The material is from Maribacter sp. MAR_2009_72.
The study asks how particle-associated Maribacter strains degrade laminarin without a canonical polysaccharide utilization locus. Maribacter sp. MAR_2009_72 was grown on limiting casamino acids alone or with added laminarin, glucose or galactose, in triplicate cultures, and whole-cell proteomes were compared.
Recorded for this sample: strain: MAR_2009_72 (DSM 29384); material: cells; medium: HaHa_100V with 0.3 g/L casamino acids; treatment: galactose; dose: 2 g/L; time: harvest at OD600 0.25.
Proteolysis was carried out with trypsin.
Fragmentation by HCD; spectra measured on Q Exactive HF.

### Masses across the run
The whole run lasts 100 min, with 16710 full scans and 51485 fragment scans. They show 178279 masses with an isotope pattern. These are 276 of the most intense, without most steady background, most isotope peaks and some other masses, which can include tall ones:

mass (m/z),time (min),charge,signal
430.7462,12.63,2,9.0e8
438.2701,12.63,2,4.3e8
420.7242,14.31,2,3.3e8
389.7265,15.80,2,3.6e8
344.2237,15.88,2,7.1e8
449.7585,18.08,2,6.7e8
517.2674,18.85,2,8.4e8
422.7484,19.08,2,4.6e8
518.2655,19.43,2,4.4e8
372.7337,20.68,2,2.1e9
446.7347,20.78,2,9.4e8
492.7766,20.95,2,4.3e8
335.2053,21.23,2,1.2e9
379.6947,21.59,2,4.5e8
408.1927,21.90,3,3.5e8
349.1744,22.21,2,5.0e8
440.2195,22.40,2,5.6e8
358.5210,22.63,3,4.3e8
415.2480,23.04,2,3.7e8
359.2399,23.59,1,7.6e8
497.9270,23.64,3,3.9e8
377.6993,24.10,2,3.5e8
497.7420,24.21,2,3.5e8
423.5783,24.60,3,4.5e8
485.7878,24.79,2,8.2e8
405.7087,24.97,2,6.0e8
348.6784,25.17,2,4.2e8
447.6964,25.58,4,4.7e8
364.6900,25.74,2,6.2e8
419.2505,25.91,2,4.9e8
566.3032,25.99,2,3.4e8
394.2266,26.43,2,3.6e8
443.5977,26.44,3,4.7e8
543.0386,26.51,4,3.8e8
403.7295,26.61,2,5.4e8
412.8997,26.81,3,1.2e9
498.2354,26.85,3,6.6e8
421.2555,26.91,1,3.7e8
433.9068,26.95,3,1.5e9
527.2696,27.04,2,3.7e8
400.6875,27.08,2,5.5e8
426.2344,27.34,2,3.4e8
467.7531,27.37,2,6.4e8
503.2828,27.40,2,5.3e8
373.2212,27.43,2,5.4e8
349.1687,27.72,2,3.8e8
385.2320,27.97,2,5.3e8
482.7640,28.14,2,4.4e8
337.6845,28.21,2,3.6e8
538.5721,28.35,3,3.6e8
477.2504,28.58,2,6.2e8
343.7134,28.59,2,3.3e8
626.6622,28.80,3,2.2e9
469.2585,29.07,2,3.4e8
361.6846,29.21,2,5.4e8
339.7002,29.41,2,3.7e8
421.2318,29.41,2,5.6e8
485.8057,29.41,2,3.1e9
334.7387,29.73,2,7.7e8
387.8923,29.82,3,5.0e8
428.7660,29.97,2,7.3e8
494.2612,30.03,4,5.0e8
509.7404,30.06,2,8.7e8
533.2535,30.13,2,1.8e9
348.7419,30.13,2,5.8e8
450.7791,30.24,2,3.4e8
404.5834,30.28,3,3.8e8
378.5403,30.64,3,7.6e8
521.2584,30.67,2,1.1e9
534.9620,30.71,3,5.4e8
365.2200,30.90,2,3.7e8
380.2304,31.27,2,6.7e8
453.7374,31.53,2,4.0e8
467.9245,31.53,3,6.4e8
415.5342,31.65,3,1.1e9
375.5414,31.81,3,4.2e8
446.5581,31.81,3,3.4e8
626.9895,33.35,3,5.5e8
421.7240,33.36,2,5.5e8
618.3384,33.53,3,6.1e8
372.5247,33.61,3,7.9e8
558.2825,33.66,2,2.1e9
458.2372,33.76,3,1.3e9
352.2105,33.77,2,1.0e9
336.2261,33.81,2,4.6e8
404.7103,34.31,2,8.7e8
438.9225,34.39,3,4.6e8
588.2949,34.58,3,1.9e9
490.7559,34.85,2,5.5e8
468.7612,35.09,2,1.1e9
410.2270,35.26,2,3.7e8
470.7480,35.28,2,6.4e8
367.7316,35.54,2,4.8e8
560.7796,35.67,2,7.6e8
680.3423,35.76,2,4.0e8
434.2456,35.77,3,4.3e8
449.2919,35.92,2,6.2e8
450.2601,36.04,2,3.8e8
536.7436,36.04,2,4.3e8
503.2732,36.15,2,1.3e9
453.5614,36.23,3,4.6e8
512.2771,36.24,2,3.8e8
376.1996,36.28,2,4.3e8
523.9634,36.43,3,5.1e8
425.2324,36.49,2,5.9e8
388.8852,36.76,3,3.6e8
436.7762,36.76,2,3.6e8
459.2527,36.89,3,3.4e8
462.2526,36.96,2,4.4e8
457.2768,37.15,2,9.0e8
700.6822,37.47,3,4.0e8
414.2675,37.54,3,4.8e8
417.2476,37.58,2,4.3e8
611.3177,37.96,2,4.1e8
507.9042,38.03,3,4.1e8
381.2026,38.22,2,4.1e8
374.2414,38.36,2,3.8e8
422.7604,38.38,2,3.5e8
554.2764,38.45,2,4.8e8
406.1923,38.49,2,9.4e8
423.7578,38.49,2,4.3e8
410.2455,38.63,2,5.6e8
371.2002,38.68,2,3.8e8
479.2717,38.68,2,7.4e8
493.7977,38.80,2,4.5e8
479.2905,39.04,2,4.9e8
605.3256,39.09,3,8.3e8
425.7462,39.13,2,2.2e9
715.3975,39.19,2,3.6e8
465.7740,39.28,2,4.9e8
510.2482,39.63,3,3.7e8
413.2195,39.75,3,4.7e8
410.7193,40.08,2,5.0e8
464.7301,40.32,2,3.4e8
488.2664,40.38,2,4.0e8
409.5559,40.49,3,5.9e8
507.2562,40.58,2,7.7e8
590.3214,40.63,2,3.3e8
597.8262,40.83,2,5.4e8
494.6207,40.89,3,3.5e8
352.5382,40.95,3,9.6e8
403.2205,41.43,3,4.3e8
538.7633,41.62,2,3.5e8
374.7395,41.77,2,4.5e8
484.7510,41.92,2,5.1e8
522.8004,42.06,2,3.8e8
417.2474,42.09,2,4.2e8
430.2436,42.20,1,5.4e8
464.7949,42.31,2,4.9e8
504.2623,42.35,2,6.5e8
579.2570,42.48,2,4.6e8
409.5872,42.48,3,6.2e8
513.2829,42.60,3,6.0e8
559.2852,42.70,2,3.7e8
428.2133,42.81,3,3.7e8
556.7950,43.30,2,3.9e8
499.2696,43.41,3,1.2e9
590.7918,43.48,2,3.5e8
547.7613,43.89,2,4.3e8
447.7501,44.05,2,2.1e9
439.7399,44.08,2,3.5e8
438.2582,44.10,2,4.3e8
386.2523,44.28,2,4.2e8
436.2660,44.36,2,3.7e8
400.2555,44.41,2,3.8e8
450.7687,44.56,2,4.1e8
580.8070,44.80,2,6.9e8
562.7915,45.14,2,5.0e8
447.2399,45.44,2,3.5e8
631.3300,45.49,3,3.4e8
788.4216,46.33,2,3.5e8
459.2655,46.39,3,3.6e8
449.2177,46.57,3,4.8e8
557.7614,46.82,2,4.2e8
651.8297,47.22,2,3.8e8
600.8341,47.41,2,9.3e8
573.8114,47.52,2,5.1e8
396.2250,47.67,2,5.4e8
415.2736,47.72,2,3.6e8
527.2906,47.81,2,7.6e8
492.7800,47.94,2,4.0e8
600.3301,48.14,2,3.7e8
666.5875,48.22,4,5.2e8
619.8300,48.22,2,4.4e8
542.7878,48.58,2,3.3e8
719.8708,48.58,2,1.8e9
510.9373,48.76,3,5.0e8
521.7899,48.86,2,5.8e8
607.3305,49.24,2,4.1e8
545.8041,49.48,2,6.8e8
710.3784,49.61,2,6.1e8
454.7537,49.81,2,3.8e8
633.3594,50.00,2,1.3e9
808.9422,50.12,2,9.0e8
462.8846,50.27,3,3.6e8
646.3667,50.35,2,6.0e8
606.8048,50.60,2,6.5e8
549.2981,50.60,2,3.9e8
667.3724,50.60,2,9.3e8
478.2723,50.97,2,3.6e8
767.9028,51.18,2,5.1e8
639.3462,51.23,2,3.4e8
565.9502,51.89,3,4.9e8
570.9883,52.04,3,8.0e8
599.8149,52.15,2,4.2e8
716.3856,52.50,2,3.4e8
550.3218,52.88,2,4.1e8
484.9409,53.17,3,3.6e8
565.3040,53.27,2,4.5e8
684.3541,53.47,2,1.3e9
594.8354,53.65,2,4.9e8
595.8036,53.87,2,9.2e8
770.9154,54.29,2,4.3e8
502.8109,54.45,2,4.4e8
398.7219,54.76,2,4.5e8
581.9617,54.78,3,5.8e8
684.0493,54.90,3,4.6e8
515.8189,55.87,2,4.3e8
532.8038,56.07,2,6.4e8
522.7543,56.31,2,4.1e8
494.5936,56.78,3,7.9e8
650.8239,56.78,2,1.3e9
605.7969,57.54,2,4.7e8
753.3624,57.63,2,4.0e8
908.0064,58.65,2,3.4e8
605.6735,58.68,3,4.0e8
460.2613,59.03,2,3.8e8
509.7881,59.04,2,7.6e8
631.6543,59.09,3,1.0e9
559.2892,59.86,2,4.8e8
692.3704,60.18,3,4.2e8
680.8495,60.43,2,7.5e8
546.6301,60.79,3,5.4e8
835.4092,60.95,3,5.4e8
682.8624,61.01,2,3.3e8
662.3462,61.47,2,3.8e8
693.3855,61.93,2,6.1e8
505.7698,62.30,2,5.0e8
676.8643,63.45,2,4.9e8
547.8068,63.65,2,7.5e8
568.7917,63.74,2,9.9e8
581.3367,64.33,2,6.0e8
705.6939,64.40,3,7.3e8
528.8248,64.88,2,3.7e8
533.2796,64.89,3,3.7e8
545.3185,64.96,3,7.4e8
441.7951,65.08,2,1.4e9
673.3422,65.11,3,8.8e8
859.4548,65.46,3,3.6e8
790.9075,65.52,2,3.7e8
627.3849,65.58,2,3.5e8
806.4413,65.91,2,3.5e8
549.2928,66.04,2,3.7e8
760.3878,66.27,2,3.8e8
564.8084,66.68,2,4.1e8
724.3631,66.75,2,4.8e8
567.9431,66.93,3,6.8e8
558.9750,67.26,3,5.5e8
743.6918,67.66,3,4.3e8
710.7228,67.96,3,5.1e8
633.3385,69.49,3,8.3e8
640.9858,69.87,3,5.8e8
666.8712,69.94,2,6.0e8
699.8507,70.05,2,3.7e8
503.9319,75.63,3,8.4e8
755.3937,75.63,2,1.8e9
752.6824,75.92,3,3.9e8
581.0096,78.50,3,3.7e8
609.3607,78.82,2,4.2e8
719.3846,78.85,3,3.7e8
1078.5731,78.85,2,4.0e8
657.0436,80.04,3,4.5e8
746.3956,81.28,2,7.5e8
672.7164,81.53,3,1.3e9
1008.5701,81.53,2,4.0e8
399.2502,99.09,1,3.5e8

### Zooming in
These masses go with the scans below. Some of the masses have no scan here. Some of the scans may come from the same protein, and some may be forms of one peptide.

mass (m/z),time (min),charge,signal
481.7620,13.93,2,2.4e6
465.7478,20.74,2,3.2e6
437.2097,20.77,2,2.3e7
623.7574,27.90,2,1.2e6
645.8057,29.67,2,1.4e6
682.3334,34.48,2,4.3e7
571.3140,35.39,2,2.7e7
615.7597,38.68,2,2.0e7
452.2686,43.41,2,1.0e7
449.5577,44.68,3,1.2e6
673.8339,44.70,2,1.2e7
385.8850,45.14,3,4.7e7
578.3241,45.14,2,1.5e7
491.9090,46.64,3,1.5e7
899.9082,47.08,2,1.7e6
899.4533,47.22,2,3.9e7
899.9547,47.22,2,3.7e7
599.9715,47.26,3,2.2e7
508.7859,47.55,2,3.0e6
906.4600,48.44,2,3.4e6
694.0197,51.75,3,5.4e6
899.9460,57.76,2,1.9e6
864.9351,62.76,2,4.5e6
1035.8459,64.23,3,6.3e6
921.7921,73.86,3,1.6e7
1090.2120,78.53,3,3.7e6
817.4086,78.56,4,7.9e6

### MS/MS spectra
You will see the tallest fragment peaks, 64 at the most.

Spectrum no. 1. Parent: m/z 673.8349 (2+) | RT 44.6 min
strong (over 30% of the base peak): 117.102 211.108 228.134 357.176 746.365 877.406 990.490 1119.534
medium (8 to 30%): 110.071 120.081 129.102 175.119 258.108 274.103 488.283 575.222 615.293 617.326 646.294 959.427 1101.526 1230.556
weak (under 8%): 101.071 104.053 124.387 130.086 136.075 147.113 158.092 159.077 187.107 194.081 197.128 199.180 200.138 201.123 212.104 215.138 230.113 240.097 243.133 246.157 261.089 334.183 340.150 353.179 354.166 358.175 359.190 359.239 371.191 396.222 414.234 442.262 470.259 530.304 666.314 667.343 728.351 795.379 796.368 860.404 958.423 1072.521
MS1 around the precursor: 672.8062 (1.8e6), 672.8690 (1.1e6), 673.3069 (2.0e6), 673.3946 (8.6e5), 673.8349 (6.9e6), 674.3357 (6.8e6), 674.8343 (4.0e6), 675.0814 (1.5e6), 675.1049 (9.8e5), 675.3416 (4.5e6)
Candidate peptides: {"VQEIMEEELAR": "near certain"}
Ions assigned:
101.07 imm Q
104.05 imm M
158.09 y1-NH3
175.12 y1
200.14 a2
211.11 b2-NH3
215.14 int(EI-CO)
228.13 b2
230.11 int(QE-CO)
240.10 int(QE-H2O)
243.13 int(EI)
246.16 y2
258.11 int(QE)
261.09 int(ME)
340.15 b3-NH3
353.18 int(QEI-H2O)
357.18 b3
359.24 y3
371.19 int(QEI)
470.26 b4
488.28 y4
615.29 y10-H2O++
617.33 y5
728.35 y6-H2O
746.37 y6
877.41 y7
990.49 y8
1101.53 b9
1119.53 y9
1230.56 y10-NH3

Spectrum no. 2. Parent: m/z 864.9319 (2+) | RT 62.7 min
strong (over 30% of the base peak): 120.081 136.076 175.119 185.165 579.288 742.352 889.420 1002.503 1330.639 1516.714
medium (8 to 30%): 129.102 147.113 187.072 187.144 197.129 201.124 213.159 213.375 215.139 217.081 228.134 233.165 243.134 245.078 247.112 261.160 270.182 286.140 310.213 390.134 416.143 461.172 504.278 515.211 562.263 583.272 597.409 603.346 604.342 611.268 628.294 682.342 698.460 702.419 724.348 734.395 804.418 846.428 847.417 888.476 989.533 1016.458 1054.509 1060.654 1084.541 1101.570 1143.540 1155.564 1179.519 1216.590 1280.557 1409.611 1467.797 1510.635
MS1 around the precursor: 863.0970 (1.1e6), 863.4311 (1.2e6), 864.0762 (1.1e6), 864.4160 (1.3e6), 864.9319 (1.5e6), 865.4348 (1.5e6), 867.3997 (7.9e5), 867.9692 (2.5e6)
Candidate peptides: {"LVGENDVLFYPGSYR": "near certain"}
Ions assigned:
120.08 imm F
136.08 imm Y
175.12 y1
185.17 a2
187.07 int(GE)
213.16 b2
233.17 int(LF-CO)
261.16 int(LF)
270.18 b3
286.14 int(VGE)
416.14 int(GEND)
562.26 y5-NH3
579.29 y5
611.27 b6-NH3
628.29 b6
724.35 y6-H2O
742.35 y6
889.42 y7
1002.50 y8
1084.54 y9-NH3
1101.57 y9
1216.59 y10
1330.64 y11
1516.71 y13
Probable co-eluting peptide: VLNTWHEDFVDEDTGEVVSIER/3 at m/z 863.75, with y4 504.28, y5 603.35, y6 702.42, y8 888.48

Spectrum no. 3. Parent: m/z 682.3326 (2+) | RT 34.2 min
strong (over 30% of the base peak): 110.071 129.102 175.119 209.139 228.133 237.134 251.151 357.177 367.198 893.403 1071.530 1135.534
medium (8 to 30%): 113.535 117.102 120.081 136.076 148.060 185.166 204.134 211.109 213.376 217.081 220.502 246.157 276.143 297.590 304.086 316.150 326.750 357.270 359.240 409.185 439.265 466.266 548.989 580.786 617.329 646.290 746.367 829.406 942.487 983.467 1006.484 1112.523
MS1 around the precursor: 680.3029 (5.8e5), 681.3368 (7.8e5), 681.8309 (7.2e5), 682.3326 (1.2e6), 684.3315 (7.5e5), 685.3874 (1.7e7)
Candidate peptides: {"VQEIM(ox)EEELAR at M+1": "near certain"}
Ions assigned:
175.12 y1
211.11 b2-NH3
228.13 b2
246.16 y2
357.18 b3
359.24 y3
617.33 y5
746.37 y6
829.41 y7-CH4SO
893.40 y7
942.49 y8-CH4SO
1006.48 y8
1071.53 y9-CH4SO
1135.53 y9

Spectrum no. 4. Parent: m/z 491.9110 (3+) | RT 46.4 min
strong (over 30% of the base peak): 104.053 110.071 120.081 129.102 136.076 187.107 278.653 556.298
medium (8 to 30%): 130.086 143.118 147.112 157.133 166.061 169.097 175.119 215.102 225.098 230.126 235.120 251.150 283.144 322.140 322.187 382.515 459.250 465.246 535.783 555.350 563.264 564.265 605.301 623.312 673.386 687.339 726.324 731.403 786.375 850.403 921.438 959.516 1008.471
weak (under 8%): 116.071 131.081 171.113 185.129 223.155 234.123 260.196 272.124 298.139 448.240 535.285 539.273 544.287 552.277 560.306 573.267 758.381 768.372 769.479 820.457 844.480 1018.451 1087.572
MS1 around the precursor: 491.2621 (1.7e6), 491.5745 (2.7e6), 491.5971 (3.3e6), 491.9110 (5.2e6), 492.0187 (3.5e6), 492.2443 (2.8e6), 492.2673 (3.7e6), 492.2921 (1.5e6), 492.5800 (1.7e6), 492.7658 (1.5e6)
Candidate peptides: unassigned

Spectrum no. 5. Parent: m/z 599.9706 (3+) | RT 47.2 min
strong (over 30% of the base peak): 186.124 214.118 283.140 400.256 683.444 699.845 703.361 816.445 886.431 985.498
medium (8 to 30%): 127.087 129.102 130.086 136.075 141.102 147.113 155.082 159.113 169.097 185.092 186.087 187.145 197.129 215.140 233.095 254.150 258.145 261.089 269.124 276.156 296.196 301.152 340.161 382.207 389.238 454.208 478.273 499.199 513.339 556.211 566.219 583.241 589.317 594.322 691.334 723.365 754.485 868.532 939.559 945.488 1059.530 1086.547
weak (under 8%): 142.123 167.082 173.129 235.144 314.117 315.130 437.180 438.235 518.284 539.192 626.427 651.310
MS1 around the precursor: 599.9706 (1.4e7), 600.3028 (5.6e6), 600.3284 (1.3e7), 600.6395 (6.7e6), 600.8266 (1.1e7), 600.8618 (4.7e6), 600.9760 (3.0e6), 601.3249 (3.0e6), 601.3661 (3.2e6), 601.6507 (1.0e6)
Candidate peptides: {"NVSVPGNANELNAELEK": "near certain"}
Ions assigned:
129.10 y1-H2O
130.09 y1-NH3
147.11 y1
186.12 a2
214.12 b2
254.15 int(VPG)
258.15 y2-H2O
269.12 int(PGN)
276.16 y2
283.14 b3-H2O
301.15 b3
315.13 int(ANE)
340.16 int(PGNA)
382.21 b4-H2O
389.24 y3
518.28 y4
589.32 y5
691.33 y13-NH3++
699.85 y13++
703.36 y6
816.45 y7
945.49 y8
1059.53 y9
Probable co-eluting peptide: ITVYEGVGSFK/2 at m/z 600.32, with b2 215.14, y4 438.24, y6 594.32, y7 723.37, y8 886.43, y9 985.50, y10 1086.55

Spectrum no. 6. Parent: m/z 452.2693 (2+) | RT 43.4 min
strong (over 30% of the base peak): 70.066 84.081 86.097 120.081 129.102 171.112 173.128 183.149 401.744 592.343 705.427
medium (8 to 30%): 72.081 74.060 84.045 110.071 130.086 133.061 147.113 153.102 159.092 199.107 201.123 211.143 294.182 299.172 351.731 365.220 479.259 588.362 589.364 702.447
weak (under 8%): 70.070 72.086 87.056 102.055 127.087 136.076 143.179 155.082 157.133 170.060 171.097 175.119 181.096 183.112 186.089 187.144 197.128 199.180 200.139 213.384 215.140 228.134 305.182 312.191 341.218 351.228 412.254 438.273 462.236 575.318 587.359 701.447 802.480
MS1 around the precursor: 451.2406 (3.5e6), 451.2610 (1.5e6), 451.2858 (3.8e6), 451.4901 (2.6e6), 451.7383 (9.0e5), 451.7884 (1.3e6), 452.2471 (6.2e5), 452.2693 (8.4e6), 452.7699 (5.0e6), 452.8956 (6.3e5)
Candidate peptides: {"TPLINAFK": "near certain"}
Ions assigned:
70.07 imm P
74.06 a1
84.08 imm K-NH3
86.10 imm L/I
87.06 imm N
120.08 imm F
129.10 y1-H2O
130.09 y1-NH3
147.11 y1
171.11 a2
181.10 b2-H2O
183.15 int(PL-CO)
186.09 int(NA)
199.11 b2
200.14 int(IN-CO)
211.14 int(PL)
228.13 int(IN)
294.18 y2
299.17 int(INA)
312.19 b3
341.22 int(LIN)
365.22 y3
401.74 y7++
412.25 int(LINA)
438.27 int(PLIN)
462.24 y4-NH3
479.26 y4
575.32 y5-NH3
592.34 y5
705.43 y6
802.48 y7

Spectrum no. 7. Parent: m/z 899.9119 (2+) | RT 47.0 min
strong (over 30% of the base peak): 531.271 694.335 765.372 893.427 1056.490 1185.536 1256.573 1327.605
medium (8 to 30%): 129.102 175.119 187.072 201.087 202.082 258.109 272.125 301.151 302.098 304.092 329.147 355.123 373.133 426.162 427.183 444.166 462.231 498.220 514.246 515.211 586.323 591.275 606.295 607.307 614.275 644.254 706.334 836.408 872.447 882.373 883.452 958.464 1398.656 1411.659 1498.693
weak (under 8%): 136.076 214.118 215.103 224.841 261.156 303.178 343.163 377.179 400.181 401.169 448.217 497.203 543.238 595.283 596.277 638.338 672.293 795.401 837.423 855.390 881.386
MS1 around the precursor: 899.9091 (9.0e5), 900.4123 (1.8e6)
Candidate peptides: {"VDGEAAAEYGAAYPMGAR": "very likely"}
Ions assigned:
136.08 imm Y
175.12 y1
187.07 int(GE)
201.09 int(EA)
214.12 int(AAA)
215.10 b2
258.11 int(GEA)
272.13 b3
302.10 int(DGE)
303.18 y3
329.15 int(GEAA)
343.16 int(EAAA)
373.13 int(DGEA)
401.17 b4
514.25 y5-NH3
531.27 y5
543.24 b6
614.28 b7
694.34 y6
765.37 y7
836.41 y8
893.43 y9
1056.49 y10
1185.54 y11
1256.57 y12
1327.61 y13
1398.66 y14

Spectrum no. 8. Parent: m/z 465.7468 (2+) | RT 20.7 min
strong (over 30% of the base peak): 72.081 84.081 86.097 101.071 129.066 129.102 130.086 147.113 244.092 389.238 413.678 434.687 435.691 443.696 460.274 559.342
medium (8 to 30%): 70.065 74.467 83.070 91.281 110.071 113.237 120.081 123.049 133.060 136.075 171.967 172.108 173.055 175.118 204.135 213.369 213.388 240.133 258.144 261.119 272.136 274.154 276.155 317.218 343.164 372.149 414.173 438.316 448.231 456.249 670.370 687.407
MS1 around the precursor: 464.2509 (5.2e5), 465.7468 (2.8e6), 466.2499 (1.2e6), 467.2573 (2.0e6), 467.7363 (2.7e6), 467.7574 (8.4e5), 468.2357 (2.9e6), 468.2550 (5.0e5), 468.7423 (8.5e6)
Candidate peptides: {"AGDQVALEK": "near certain"}
Ions assigned:
72.08 imm V
84.08 imm K-NH3
86.10 imm L/I
101.07 a2
129.07 b2
129.10 y1-H2O
130.09 y1-NH3
147.11 y1
173.06 int(GD)
244.09 b3
258.14 y2-H2O
276.16 y2
372.15 b4
389.24 y3
460.27 y4
559.34 y5
670.37 y6-NH3
687.41 y6

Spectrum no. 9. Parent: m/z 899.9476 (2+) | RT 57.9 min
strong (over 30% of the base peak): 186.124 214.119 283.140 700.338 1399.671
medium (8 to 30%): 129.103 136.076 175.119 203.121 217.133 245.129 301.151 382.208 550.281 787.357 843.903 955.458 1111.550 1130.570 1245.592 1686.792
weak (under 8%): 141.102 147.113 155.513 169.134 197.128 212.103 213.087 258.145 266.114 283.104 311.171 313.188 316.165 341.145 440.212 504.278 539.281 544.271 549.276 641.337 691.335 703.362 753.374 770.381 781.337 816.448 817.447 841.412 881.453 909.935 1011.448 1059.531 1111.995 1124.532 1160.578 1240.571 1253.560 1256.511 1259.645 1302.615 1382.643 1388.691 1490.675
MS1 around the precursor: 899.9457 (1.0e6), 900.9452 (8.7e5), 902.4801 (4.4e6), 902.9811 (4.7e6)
Against scan 5, the neutral mass is about 0.99 Da heavier. Recurring here: that scan's b2, b3, y1, y6, y7 and y9. Shifted by that mass, divided by the ion's charge: that scan's y13++ to 700.34.
Candidate peptides: {"NVSVPGN(deam)ANELNAELEK": "near certain"}
Ions assigned:
129.10 y1-H2O
147.11 y1
169.13 int(VP-CO)
186.12 a2
197.13 int(VP)
214.12 b2
258.15 y2-H2O
283.14 b3-H2O
301.15 b3
341.15 int(PGN(deam)A)
382.21 b4-H2O
691.34 y13-H2O++
700.34 y13++
703.36 y6
816.45 y7
1059.53 y9
1130.57 y10
1245.59 y11
1302.62 y12
1382.64 y13-NH3
1399.67 y13

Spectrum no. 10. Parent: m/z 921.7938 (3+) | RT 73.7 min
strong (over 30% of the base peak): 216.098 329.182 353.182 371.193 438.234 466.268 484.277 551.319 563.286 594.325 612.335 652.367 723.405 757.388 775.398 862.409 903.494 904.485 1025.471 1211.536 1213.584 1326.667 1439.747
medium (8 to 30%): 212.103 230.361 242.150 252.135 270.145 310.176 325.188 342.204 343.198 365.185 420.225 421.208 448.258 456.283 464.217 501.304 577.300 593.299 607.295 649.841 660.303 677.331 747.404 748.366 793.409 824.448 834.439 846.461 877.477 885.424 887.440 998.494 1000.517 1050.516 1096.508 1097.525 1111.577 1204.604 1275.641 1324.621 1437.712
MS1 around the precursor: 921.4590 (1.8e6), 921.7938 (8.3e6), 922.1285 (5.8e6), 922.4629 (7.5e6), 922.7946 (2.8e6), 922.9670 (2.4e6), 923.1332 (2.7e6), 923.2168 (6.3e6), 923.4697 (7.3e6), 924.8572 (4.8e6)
Candidate peptides: {"SQIIENLDHYIILDAYNANPTSMK": "near certain"}
Ions assigned:
216.10 b2
329.18 b3
342.20 int(ILD)
365.19 y3
484.28 int(QIIE)
563.29 y5
607.30 b10++
660.30 y6-NH3
677.33 y6
748.37 y7
834.44 b14++
862.41 y8
1025.47 y9
1050.52 b9
1096.51 y10
1211.54 y11
1213.58 b10
1324.62 y12
1326.67 b11
1437.71 y13
1439.75 b12

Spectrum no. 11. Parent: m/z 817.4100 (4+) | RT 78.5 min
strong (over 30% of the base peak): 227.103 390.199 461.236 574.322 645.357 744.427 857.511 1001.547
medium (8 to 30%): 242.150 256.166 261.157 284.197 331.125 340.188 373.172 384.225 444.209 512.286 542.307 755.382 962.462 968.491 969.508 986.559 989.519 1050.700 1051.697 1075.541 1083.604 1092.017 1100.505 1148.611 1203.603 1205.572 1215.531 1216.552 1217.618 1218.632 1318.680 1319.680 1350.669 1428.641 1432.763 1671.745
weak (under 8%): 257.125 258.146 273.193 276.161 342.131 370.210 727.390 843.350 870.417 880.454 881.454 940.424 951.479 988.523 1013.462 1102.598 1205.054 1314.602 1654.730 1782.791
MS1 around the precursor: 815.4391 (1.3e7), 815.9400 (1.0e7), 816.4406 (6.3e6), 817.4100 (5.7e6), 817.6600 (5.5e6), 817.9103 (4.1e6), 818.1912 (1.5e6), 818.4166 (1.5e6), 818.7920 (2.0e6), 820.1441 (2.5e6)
Candidate peptides: {"AALQQGWNVDSGLHDFLTNDPELVALANEK at M+1": "very likely"}
Ions assigned:
227.10 int(PE)
242.15 int(LQ)
256.17 b3
257.13 int(QQ)
258.15 y2-H2O
284.20 int(LVA)
331.13 int(TND)
340.19 int(PEL)
342.13 int(DPE)
370.21 int(LQQ)
373.17 y3-NH3
384.23 b4
390.20 y3
444.21 y4-NH3
461.24 y4
512.29 b5
542.31 y10++
574.32 y5
645.36 y6
727.39 a7
744.43 y7
755.38 b7
857.51 y8
870.42 b16++
951.48 b9-NH3
968.49 b9
986.56 y9
1083.60 y10
1092.02 b20++
1205.05 b22++

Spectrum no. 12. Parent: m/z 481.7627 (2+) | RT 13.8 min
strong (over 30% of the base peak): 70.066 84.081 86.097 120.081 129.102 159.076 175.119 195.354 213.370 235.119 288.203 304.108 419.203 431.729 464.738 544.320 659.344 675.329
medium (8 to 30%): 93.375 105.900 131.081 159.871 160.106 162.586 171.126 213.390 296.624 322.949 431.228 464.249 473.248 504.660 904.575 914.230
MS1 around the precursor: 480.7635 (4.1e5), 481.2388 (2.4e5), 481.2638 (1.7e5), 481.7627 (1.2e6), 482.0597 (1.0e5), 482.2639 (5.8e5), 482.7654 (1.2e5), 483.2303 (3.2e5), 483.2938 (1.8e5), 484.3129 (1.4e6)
Candidate peptides: {"FRN(deam)QQIR": "very likely"}
Ions assigned:
86.10 imm L/I
120.08 imm F
175.12 y1
288.20 y2
419.20 b3
473.25 prec-NH3++
544.32 y4
659.34 y5

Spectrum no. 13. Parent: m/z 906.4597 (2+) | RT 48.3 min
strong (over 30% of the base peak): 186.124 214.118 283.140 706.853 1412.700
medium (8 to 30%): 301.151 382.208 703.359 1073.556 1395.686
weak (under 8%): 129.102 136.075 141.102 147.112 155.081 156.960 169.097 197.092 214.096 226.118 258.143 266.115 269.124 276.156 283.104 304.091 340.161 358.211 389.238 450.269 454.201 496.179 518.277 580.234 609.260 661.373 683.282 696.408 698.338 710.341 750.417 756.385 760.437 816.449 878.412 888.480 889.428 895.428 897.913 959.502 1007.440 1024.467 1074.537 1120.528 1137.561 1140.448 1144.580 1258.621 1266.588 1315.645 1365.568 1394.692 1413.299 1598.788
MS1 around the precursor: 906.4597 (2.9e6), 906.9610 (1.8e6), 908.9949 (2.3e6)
Relative to scan 5, the neutral mass is about 14.01 Da heavier. The peaks in common include scan 5's b2, b3, y1, y2, y3, y4, y6 and y7. Shifted by that mass, divided by the ion's charge: that scan's y8 to 959.50, y9 to 1073.56, y13++ to 706.85.
Candidate peptides: {"NVSVPGNANE(me)LNAELEK": "very likely"}
Ions assigned:
129.10 y1-H2O
147.11 y1
155.08 int(PG)
186.12 a2
197.09 b2-NH3
214.12 b2
258.14 y2-H2O
269.12 int(PGN)
276.16 y2
283.14 b3-H2O
301.15 b3
340.16 int(PGNA)
382.21 b4-H2O
389.24 y3
454.20 int(PGNAN)
518.28 y4
698.34 y13-NH3++
703.36 y6
706.85 y13++
756.39 y14++
816.45 y7
959.50 y8
1073.56 y9
1144.58 y10
1258.62 y11
1315.65 y12
1394.69 y13-H2O
1395.69 y13-NH3
1412.70 y13
1598.79 y15

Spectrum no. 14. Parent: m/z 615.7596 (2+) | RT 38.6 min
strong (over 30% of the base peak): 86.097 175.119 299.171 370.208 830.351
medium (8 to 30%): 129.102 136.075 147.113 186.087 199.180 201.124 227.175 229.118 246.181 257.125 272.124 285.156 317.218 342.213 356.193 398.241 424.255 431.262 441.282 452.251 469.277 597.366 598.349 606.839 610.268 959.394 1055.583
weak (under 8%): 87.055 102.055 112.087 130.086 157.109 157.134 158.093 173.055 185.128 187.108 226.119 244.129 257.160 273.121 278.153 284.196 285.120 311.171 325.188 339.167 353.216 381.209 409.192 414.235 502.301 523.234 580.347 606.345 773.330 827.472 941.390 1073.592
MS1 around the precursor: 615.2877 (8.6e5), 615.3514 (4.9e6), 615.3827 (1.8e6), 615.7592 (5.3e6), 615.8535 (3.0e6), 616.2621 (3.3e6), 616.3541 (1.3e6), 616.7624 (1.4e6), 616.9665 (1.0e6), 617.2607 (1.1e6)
Candidate peptides: {"GDVEGYSNMMK": "near certain"}
Ions assigned:
87.06 imm N
102.06 imm E
129.10 y1-H2O
130.09 y1-NH3
136.08 imm Y
147.11 y1
173.06 b2
244.13 a3
272.12 b3
278.15 y2
409.19 y3
523.23 y4
610.27 y5
773.33 y6
830.35 y7
941.39 y8-H2O
959.39 y8

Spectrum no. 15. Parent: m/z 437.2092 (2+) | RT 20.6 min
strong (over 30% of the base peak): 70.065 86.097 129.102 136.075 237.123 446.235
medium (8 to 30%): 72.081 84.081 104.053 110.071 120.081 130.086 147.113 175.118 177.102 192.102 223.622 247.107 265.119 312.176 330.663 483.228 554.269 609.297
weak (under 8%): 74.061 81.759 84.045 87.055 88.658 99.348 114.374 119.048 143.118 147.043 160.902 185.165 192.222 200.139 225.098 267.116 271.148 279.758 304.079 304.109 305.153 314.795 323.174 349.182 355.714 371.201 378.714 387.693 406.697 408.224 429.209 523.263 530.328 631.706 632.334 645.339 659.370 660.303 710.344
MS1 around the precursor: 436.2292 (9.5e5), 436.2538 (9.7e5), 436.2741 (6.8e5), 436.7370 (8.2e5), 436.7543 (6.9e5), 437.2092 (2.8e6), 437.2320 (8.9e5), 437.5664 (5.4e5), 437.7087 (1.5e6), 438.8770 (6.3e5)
Candidate peptides: {"YTYPSSR": "near certain"}
Ions assigned:
70.07 imm P
74.06 imm T
136.08 imm Y
175.12 y1
223.62 y4++
237.12 a2
247.11 b2-H2O
265.12 b2
305.15 y5++
349.18 y3
429.21 y4-NH3
446.24 y4
609.30 y5
710.34 y6

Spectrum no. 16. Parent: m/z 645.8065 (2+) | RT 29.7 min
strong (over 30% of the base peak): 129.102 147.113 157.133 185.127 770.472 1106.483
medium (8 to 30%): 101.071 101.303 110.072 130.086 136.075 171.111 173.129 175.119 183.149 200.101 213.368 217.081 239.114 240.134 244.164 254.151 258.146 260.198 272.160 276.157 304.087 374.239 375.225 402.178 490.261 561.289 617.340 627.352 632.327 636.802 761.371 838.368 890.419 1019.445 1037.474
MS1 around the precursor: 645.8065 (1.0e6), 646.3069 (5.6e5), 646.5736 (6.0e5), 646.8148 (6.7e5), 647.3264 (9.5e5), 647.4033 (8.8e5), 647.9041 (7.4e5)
Candidate peptides: {"ALSEEEAADVEK": "near certain"}
Ions assigned:
129.10 y1-H2O
130.09 y1-NH3
147.11 y1
157.13 a2
185.13 b2
217.08 int(SE)
244.16 a3
254.15 b3-H2O
258.15 y2-H2O
272.16 b3
276.16 y2
375.23 y3
561.29 y5
632.33 y6
636.80 prec-H2O++
761.37 y7
890.42 y8
1019.45 y9
1106.48 y10

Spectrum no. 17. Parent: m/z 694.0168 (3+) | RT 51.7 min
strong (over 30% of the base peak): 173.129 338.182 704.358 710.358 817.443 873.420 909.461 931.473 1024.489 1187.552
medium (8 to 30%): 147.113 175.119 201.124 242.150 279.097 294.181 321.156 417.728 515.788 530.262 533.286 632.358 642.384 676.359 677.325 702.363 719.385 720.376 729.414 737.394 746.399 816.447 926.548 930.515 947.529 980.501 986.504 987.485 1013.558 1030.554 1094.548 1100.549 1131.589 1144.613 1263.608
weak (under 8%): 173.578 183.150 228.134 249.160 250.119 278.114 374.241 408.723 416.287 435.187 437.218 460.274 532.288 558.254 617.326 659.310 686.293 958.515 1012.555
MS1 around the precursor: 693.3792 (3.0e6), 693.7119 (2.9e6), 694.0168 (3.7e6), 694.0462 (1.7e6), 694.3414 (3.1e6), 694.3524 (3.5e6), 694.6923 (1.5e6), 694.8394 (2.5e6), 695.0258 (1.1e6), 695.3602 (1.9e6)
Candidate peptides: {"RPNNLDYINYISNENIK": "very likely"}
Ions assigned:
147.11 y1
374.24 y3
437.22 b7++
617.33 y5
704.36 y6
710.36 b6
817.44 y7
873.42 b7
958.52 a8
980.50 y8
986.50 b8
1094.55 y9
1100.55 b9
1263.61 b10

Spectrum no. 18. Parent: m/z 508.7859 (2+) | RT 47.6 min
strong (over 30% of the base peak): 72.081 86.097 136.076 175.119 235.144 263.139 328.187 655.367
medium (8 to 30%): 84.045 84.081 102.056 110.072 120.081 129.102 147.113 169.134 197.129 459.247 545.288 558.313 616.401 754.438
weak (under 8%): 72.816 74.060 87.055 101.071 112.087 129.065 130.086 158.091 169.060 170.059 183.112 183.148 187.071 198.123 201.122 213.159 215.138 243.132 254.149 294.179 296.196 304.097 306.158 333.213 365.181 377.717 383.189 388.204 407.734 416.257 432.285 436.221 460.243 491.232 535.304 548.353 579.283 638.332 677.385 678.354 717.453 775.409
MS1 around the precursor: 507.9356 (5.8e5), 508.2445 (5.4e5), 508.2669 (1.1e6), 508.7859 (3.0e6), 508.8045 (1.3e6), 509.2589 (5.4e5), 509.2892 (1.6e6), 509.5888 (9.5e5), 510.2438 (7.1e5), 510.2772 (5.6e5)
Candidate peptides: none found

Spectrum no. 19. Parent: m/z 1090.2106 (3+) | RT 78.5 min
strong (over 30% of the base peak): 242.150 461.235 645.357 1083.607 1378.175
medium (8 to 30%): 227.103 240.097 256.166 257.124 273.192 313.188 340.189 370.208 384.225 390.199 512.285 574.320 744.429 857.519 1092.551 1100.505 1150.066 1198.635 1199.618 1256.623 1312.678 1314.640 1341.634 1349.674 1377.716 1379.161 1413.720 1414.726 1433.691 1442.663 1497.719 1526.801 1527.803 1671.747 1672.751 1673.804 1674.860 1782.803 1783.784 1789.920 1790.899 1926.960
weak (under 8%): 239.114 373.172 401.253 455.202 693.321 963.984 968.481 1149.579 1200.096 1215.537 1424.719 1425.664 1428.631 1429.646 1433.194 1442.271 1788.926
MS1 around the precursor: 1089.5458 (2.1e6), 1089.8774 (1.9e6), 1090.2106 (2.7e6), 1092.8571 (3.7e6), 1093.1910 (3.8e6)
Candidate peptides: {"AALQQGWNVDSGLHDFLTN(deam)DPELVALANEK at M+2": "likely", "AALQQGWN(deam)VDSGLHDFLTNDPELVALANEK at M+2": "long shot"}
Ions assigned for the leading candidate:
227.10 int(PE)
242.15 int(LQ)
256.17 b3
257.12 int(QQ)
313.19 int(ALQ)
340.19 int(PEL)
370.21 int(LQQ)
373.17 y3-NH3
384.23 b4
390.20 y3
461.24 y4
512.29 b5
574.32 y5
645.36 y6
744.43 y7
857.52 y8
963.98 y17++
968.48 b9
1083.61 y10
1092.55 y20++
1150.07 y21++
1198.64 y11
1199.62 y22++
1256.62 y23++
1349.67 y24++
1378.18 y25++
1414.73 y13
1433.19 y26-H2O++
1433.69 y26-NH3++
1497.72 y27-NH3++
1527.80 y14
1674.86 y15
1789.92 y16
1926.96 y17

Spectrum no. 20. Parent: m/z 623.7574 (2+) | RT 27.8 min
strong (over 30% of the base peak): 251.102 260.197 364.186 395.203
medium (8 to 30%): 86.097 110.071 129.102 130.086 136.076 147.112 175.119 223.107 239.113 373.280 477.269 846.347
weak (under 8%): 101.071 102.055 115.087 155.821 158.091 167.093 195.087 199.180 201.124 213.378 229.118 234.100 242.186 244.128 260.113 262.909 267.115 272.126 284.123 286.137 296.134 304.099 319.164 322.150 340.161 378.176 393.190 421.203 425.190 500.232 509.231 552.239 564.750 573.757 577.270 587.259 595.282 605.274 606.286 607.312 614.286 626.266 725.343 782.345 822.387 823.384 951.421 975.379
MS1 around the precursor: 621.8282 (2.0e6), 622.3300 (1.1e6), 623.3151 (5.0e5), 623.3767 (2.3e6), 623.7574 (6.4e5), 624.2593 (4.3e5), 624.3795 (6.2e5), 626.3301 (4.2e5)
Candidate peptides: {"GDVEGYSNM(ox)MK": "toss-up", "GDVEGYSNMM(ox)K": "toss-up"}
These differ only in where the modification sits.
Ions assigned for the leading candidate:
102.06 imm E
129.10 y1-H2O
130.09 y1-NH3
136.08 imm Y
147.11 y1
244.13 a3
272.13 b3
425.19 y3
626.27 y5
782.35 y7-CH4SO
846.35 y7
975.38 y8

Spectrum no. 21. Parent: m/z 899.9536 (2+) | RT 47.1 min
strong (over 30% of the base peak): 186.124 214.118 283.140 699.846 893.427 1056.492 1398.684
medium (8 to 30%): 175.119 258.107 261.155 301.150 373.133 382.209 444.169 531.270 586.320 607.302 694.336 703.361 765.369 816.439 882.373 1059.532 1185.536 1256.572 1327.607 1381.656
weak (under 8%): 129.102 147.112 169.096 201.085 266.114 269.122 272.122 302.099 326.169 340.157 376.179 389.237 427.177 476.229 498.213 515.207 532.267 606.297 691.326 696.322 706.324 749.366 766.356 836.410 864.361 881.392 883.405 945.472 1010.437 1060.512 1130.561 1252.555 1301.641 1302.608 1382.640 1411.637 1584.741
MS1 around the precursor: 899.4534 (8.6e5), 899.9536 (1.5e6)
Candidate peptides: {"NVSVPGNANELNAELEK at M+1": "near certain"}
Ions assigned:
129.10 y1-H2O
147.11 y1
186.12 a2
201.09 int(AE)
214.12 b2
269.12 int(PGN)
283.14 b3-H2O
301.15 b3
382.21 b4-H2O
389.24 y3
691.33 y13-NH3++
699.85 y13++
703.36 y6
816.44 y7
945.47 y8
1059.53 y9
1130.56 y10
1301.64 y12
1381.66 y13-NH3
1398.68 y13

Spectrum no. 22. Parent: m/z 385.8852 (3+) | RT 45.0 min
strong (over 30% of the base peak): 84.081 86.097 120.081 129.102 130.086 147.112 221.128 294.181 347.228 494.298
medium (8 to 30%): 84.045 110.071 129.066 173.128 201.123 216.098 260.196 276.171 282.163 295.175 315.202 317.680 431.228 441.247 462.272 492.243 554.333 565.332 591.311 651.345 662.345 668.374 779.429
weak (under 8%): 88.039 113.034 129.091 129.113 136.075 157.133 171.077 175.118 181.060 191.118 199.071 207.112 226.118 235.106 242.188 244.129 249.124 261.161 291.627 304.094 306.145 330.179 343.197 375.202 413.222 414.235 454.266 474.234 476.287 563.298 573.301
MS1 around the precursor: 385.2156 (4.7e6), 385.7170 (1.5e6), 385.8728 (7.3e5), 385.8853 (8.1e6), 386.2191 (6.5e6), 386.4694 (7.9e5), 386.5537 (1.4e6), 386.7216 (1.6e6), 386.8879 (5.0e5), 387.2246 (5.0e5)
Candidate peptides: {"TFKDVAFSLK": "near certain"}
Ions assigned:
84.08 imm K-NH3
86.10 imm L/I
88.04 imm D
120.08 imm F
129.10 y1-H2O
130.09 y1-NH3
147.11 y1
173.13 int(SL-CO)
201.12 int(SL)
207.11 int(FS-CO)
221.13 a2
235.11 int(FS)
244.13 int(KD)
249.12 b2
260.20 y2
276.17 int(FK)
306.15 int(AFS)
343.20 int(KDV)
347.23 y3
414.24 int(KDVA)
454.27 y8++
474.23 b4-H2O
476.29 y4-H2O
492.24 b4
494.30 y4
565.33 y5
573.30 b5-H2O
591.31 b5
662.35 b6
779.43 y7

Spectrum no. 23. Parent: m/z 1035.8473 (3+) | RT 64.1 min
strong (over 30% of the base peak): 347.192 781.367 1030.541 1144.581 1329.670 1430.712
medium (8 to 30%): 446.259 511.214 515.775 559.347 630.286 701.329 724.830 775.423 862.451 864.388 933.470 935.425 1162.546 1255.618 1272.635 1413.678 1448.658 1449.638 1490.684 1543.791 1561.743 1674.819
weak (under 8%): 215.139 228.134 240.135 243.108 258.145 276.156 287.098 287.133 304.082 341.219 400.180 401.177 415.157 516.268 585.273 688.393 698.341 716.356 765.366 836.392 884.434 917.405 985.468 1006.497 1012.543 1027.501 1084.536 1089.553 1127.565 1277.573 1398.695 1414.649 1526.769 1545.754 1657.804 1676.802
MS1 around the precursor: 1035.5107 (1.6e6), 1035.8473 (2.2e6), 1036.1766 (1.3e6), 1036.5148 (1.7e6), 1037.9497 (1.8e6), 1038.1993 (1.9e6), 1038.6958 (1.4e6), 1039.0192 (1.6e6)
Candidate peptides: {"KEDWAAYAVQDGNLITGQNPASSELVAEK at M+1": "near certain"}
Ions assigned:
215.14 int(IT)
228.13 int(VQ)
240.14 b2-H2O
243.11 int(QN)
258.15 b2
276.16 y2
287.10 int(DGN)
287.13 int(TGQ)
341.22 int(NLI)
347.19 y3
400.18 int(VQDG)
401.18 int(TGQN)
415.16 int(QDGN)
446.26 y4
515.78 y10++
559.35 y5
630.29 b5
688.39 y6
701.33 b6
724.83 b13++
775.42 y7
781.37 b14++
836.39 a7
862.45 y8
864.39 b7
917.41 b8-H2O
935.43 b8
1012.54 y10-H2O
1027.50 y20-NH3++
1030.54 y10
1127.57 y11-NH3
1144.58 y11
1162.55 b10
1255.62 y12-NH3
1272.64 y12
1277.57 b11
1329.67 y13
1413.68 y14-NH3
1430.71 y14
1448.66 b13
1526.77 y15-NH3
1543.79 y15
1561.74 b14
1657.80 b15-NH3
1674.82 b15

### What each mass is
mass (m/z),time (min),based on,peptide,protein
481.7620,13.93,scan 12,FRN(deam)QQIR,-
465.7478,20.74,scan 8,AGDQVALEK,-
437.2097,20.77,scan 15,YTYPSSR,-
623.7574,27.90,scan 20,GDVEGYSNM(ox)MK (site uncertain),-
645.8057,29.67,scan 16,ALSEEEAADVEK,-
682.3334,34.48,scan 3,VQEIM(ox)EEELAR at M+1,-
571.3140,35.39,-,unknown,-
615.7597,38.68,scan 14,GDVEGYSNMMK,-
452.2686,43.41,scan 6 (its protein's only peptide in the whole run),TPLINAFK,Acyl-CoA-binding protein (A0ABY0U229) (rests on one peptide)
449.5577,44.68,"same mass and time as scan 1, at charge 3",VQEIMEEELAR,-
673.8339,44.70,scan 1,VQEIMEEELAR,-
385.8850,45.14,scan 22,TFKDVAFSLK,-
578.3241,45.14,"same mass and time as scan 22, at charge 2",TFKDVAFSLK,-
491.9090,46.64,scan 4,unknown,-
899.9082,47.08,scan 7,VDGEAAAEYGAAYPMGAR,-
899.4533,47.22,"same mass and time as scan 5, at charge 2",NVSVPGNANELNAELEK,-
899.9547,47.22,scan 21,NVSVPGNANELNAELEK at M+1,-
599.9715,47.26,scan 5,NVSVPGNANELNAELEK,-
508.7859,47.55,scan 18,unknown,-
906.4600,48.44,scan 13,NVSVPGNANE(me)LNAELEK,-
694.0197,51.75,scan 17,RPNNLDYINYISNENIK,-
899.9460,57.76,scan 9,NVSVPGN(deam)ANELNAELEK,-
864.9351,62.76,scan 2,LVGENDVLFYPGSYR,-
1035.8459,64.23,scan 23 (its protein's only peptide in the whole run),KEDWAAYAVQDGNLITGQNPASSELVAEK at M+1,Intracellular protease/amidase (A0ABY0UC78) (rests on one peptide)
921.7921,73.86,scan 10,SQIIENLDHYIILDAYNANPTSMK,-
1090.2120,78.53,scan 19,AALQQGWNVDSGLHDFLTN(deam)DPELVALANEK at M+2 (uncertain),-
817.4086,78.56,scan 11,AALQQGWNVDSGLHDFLTNDPELVALANEK at M+1,-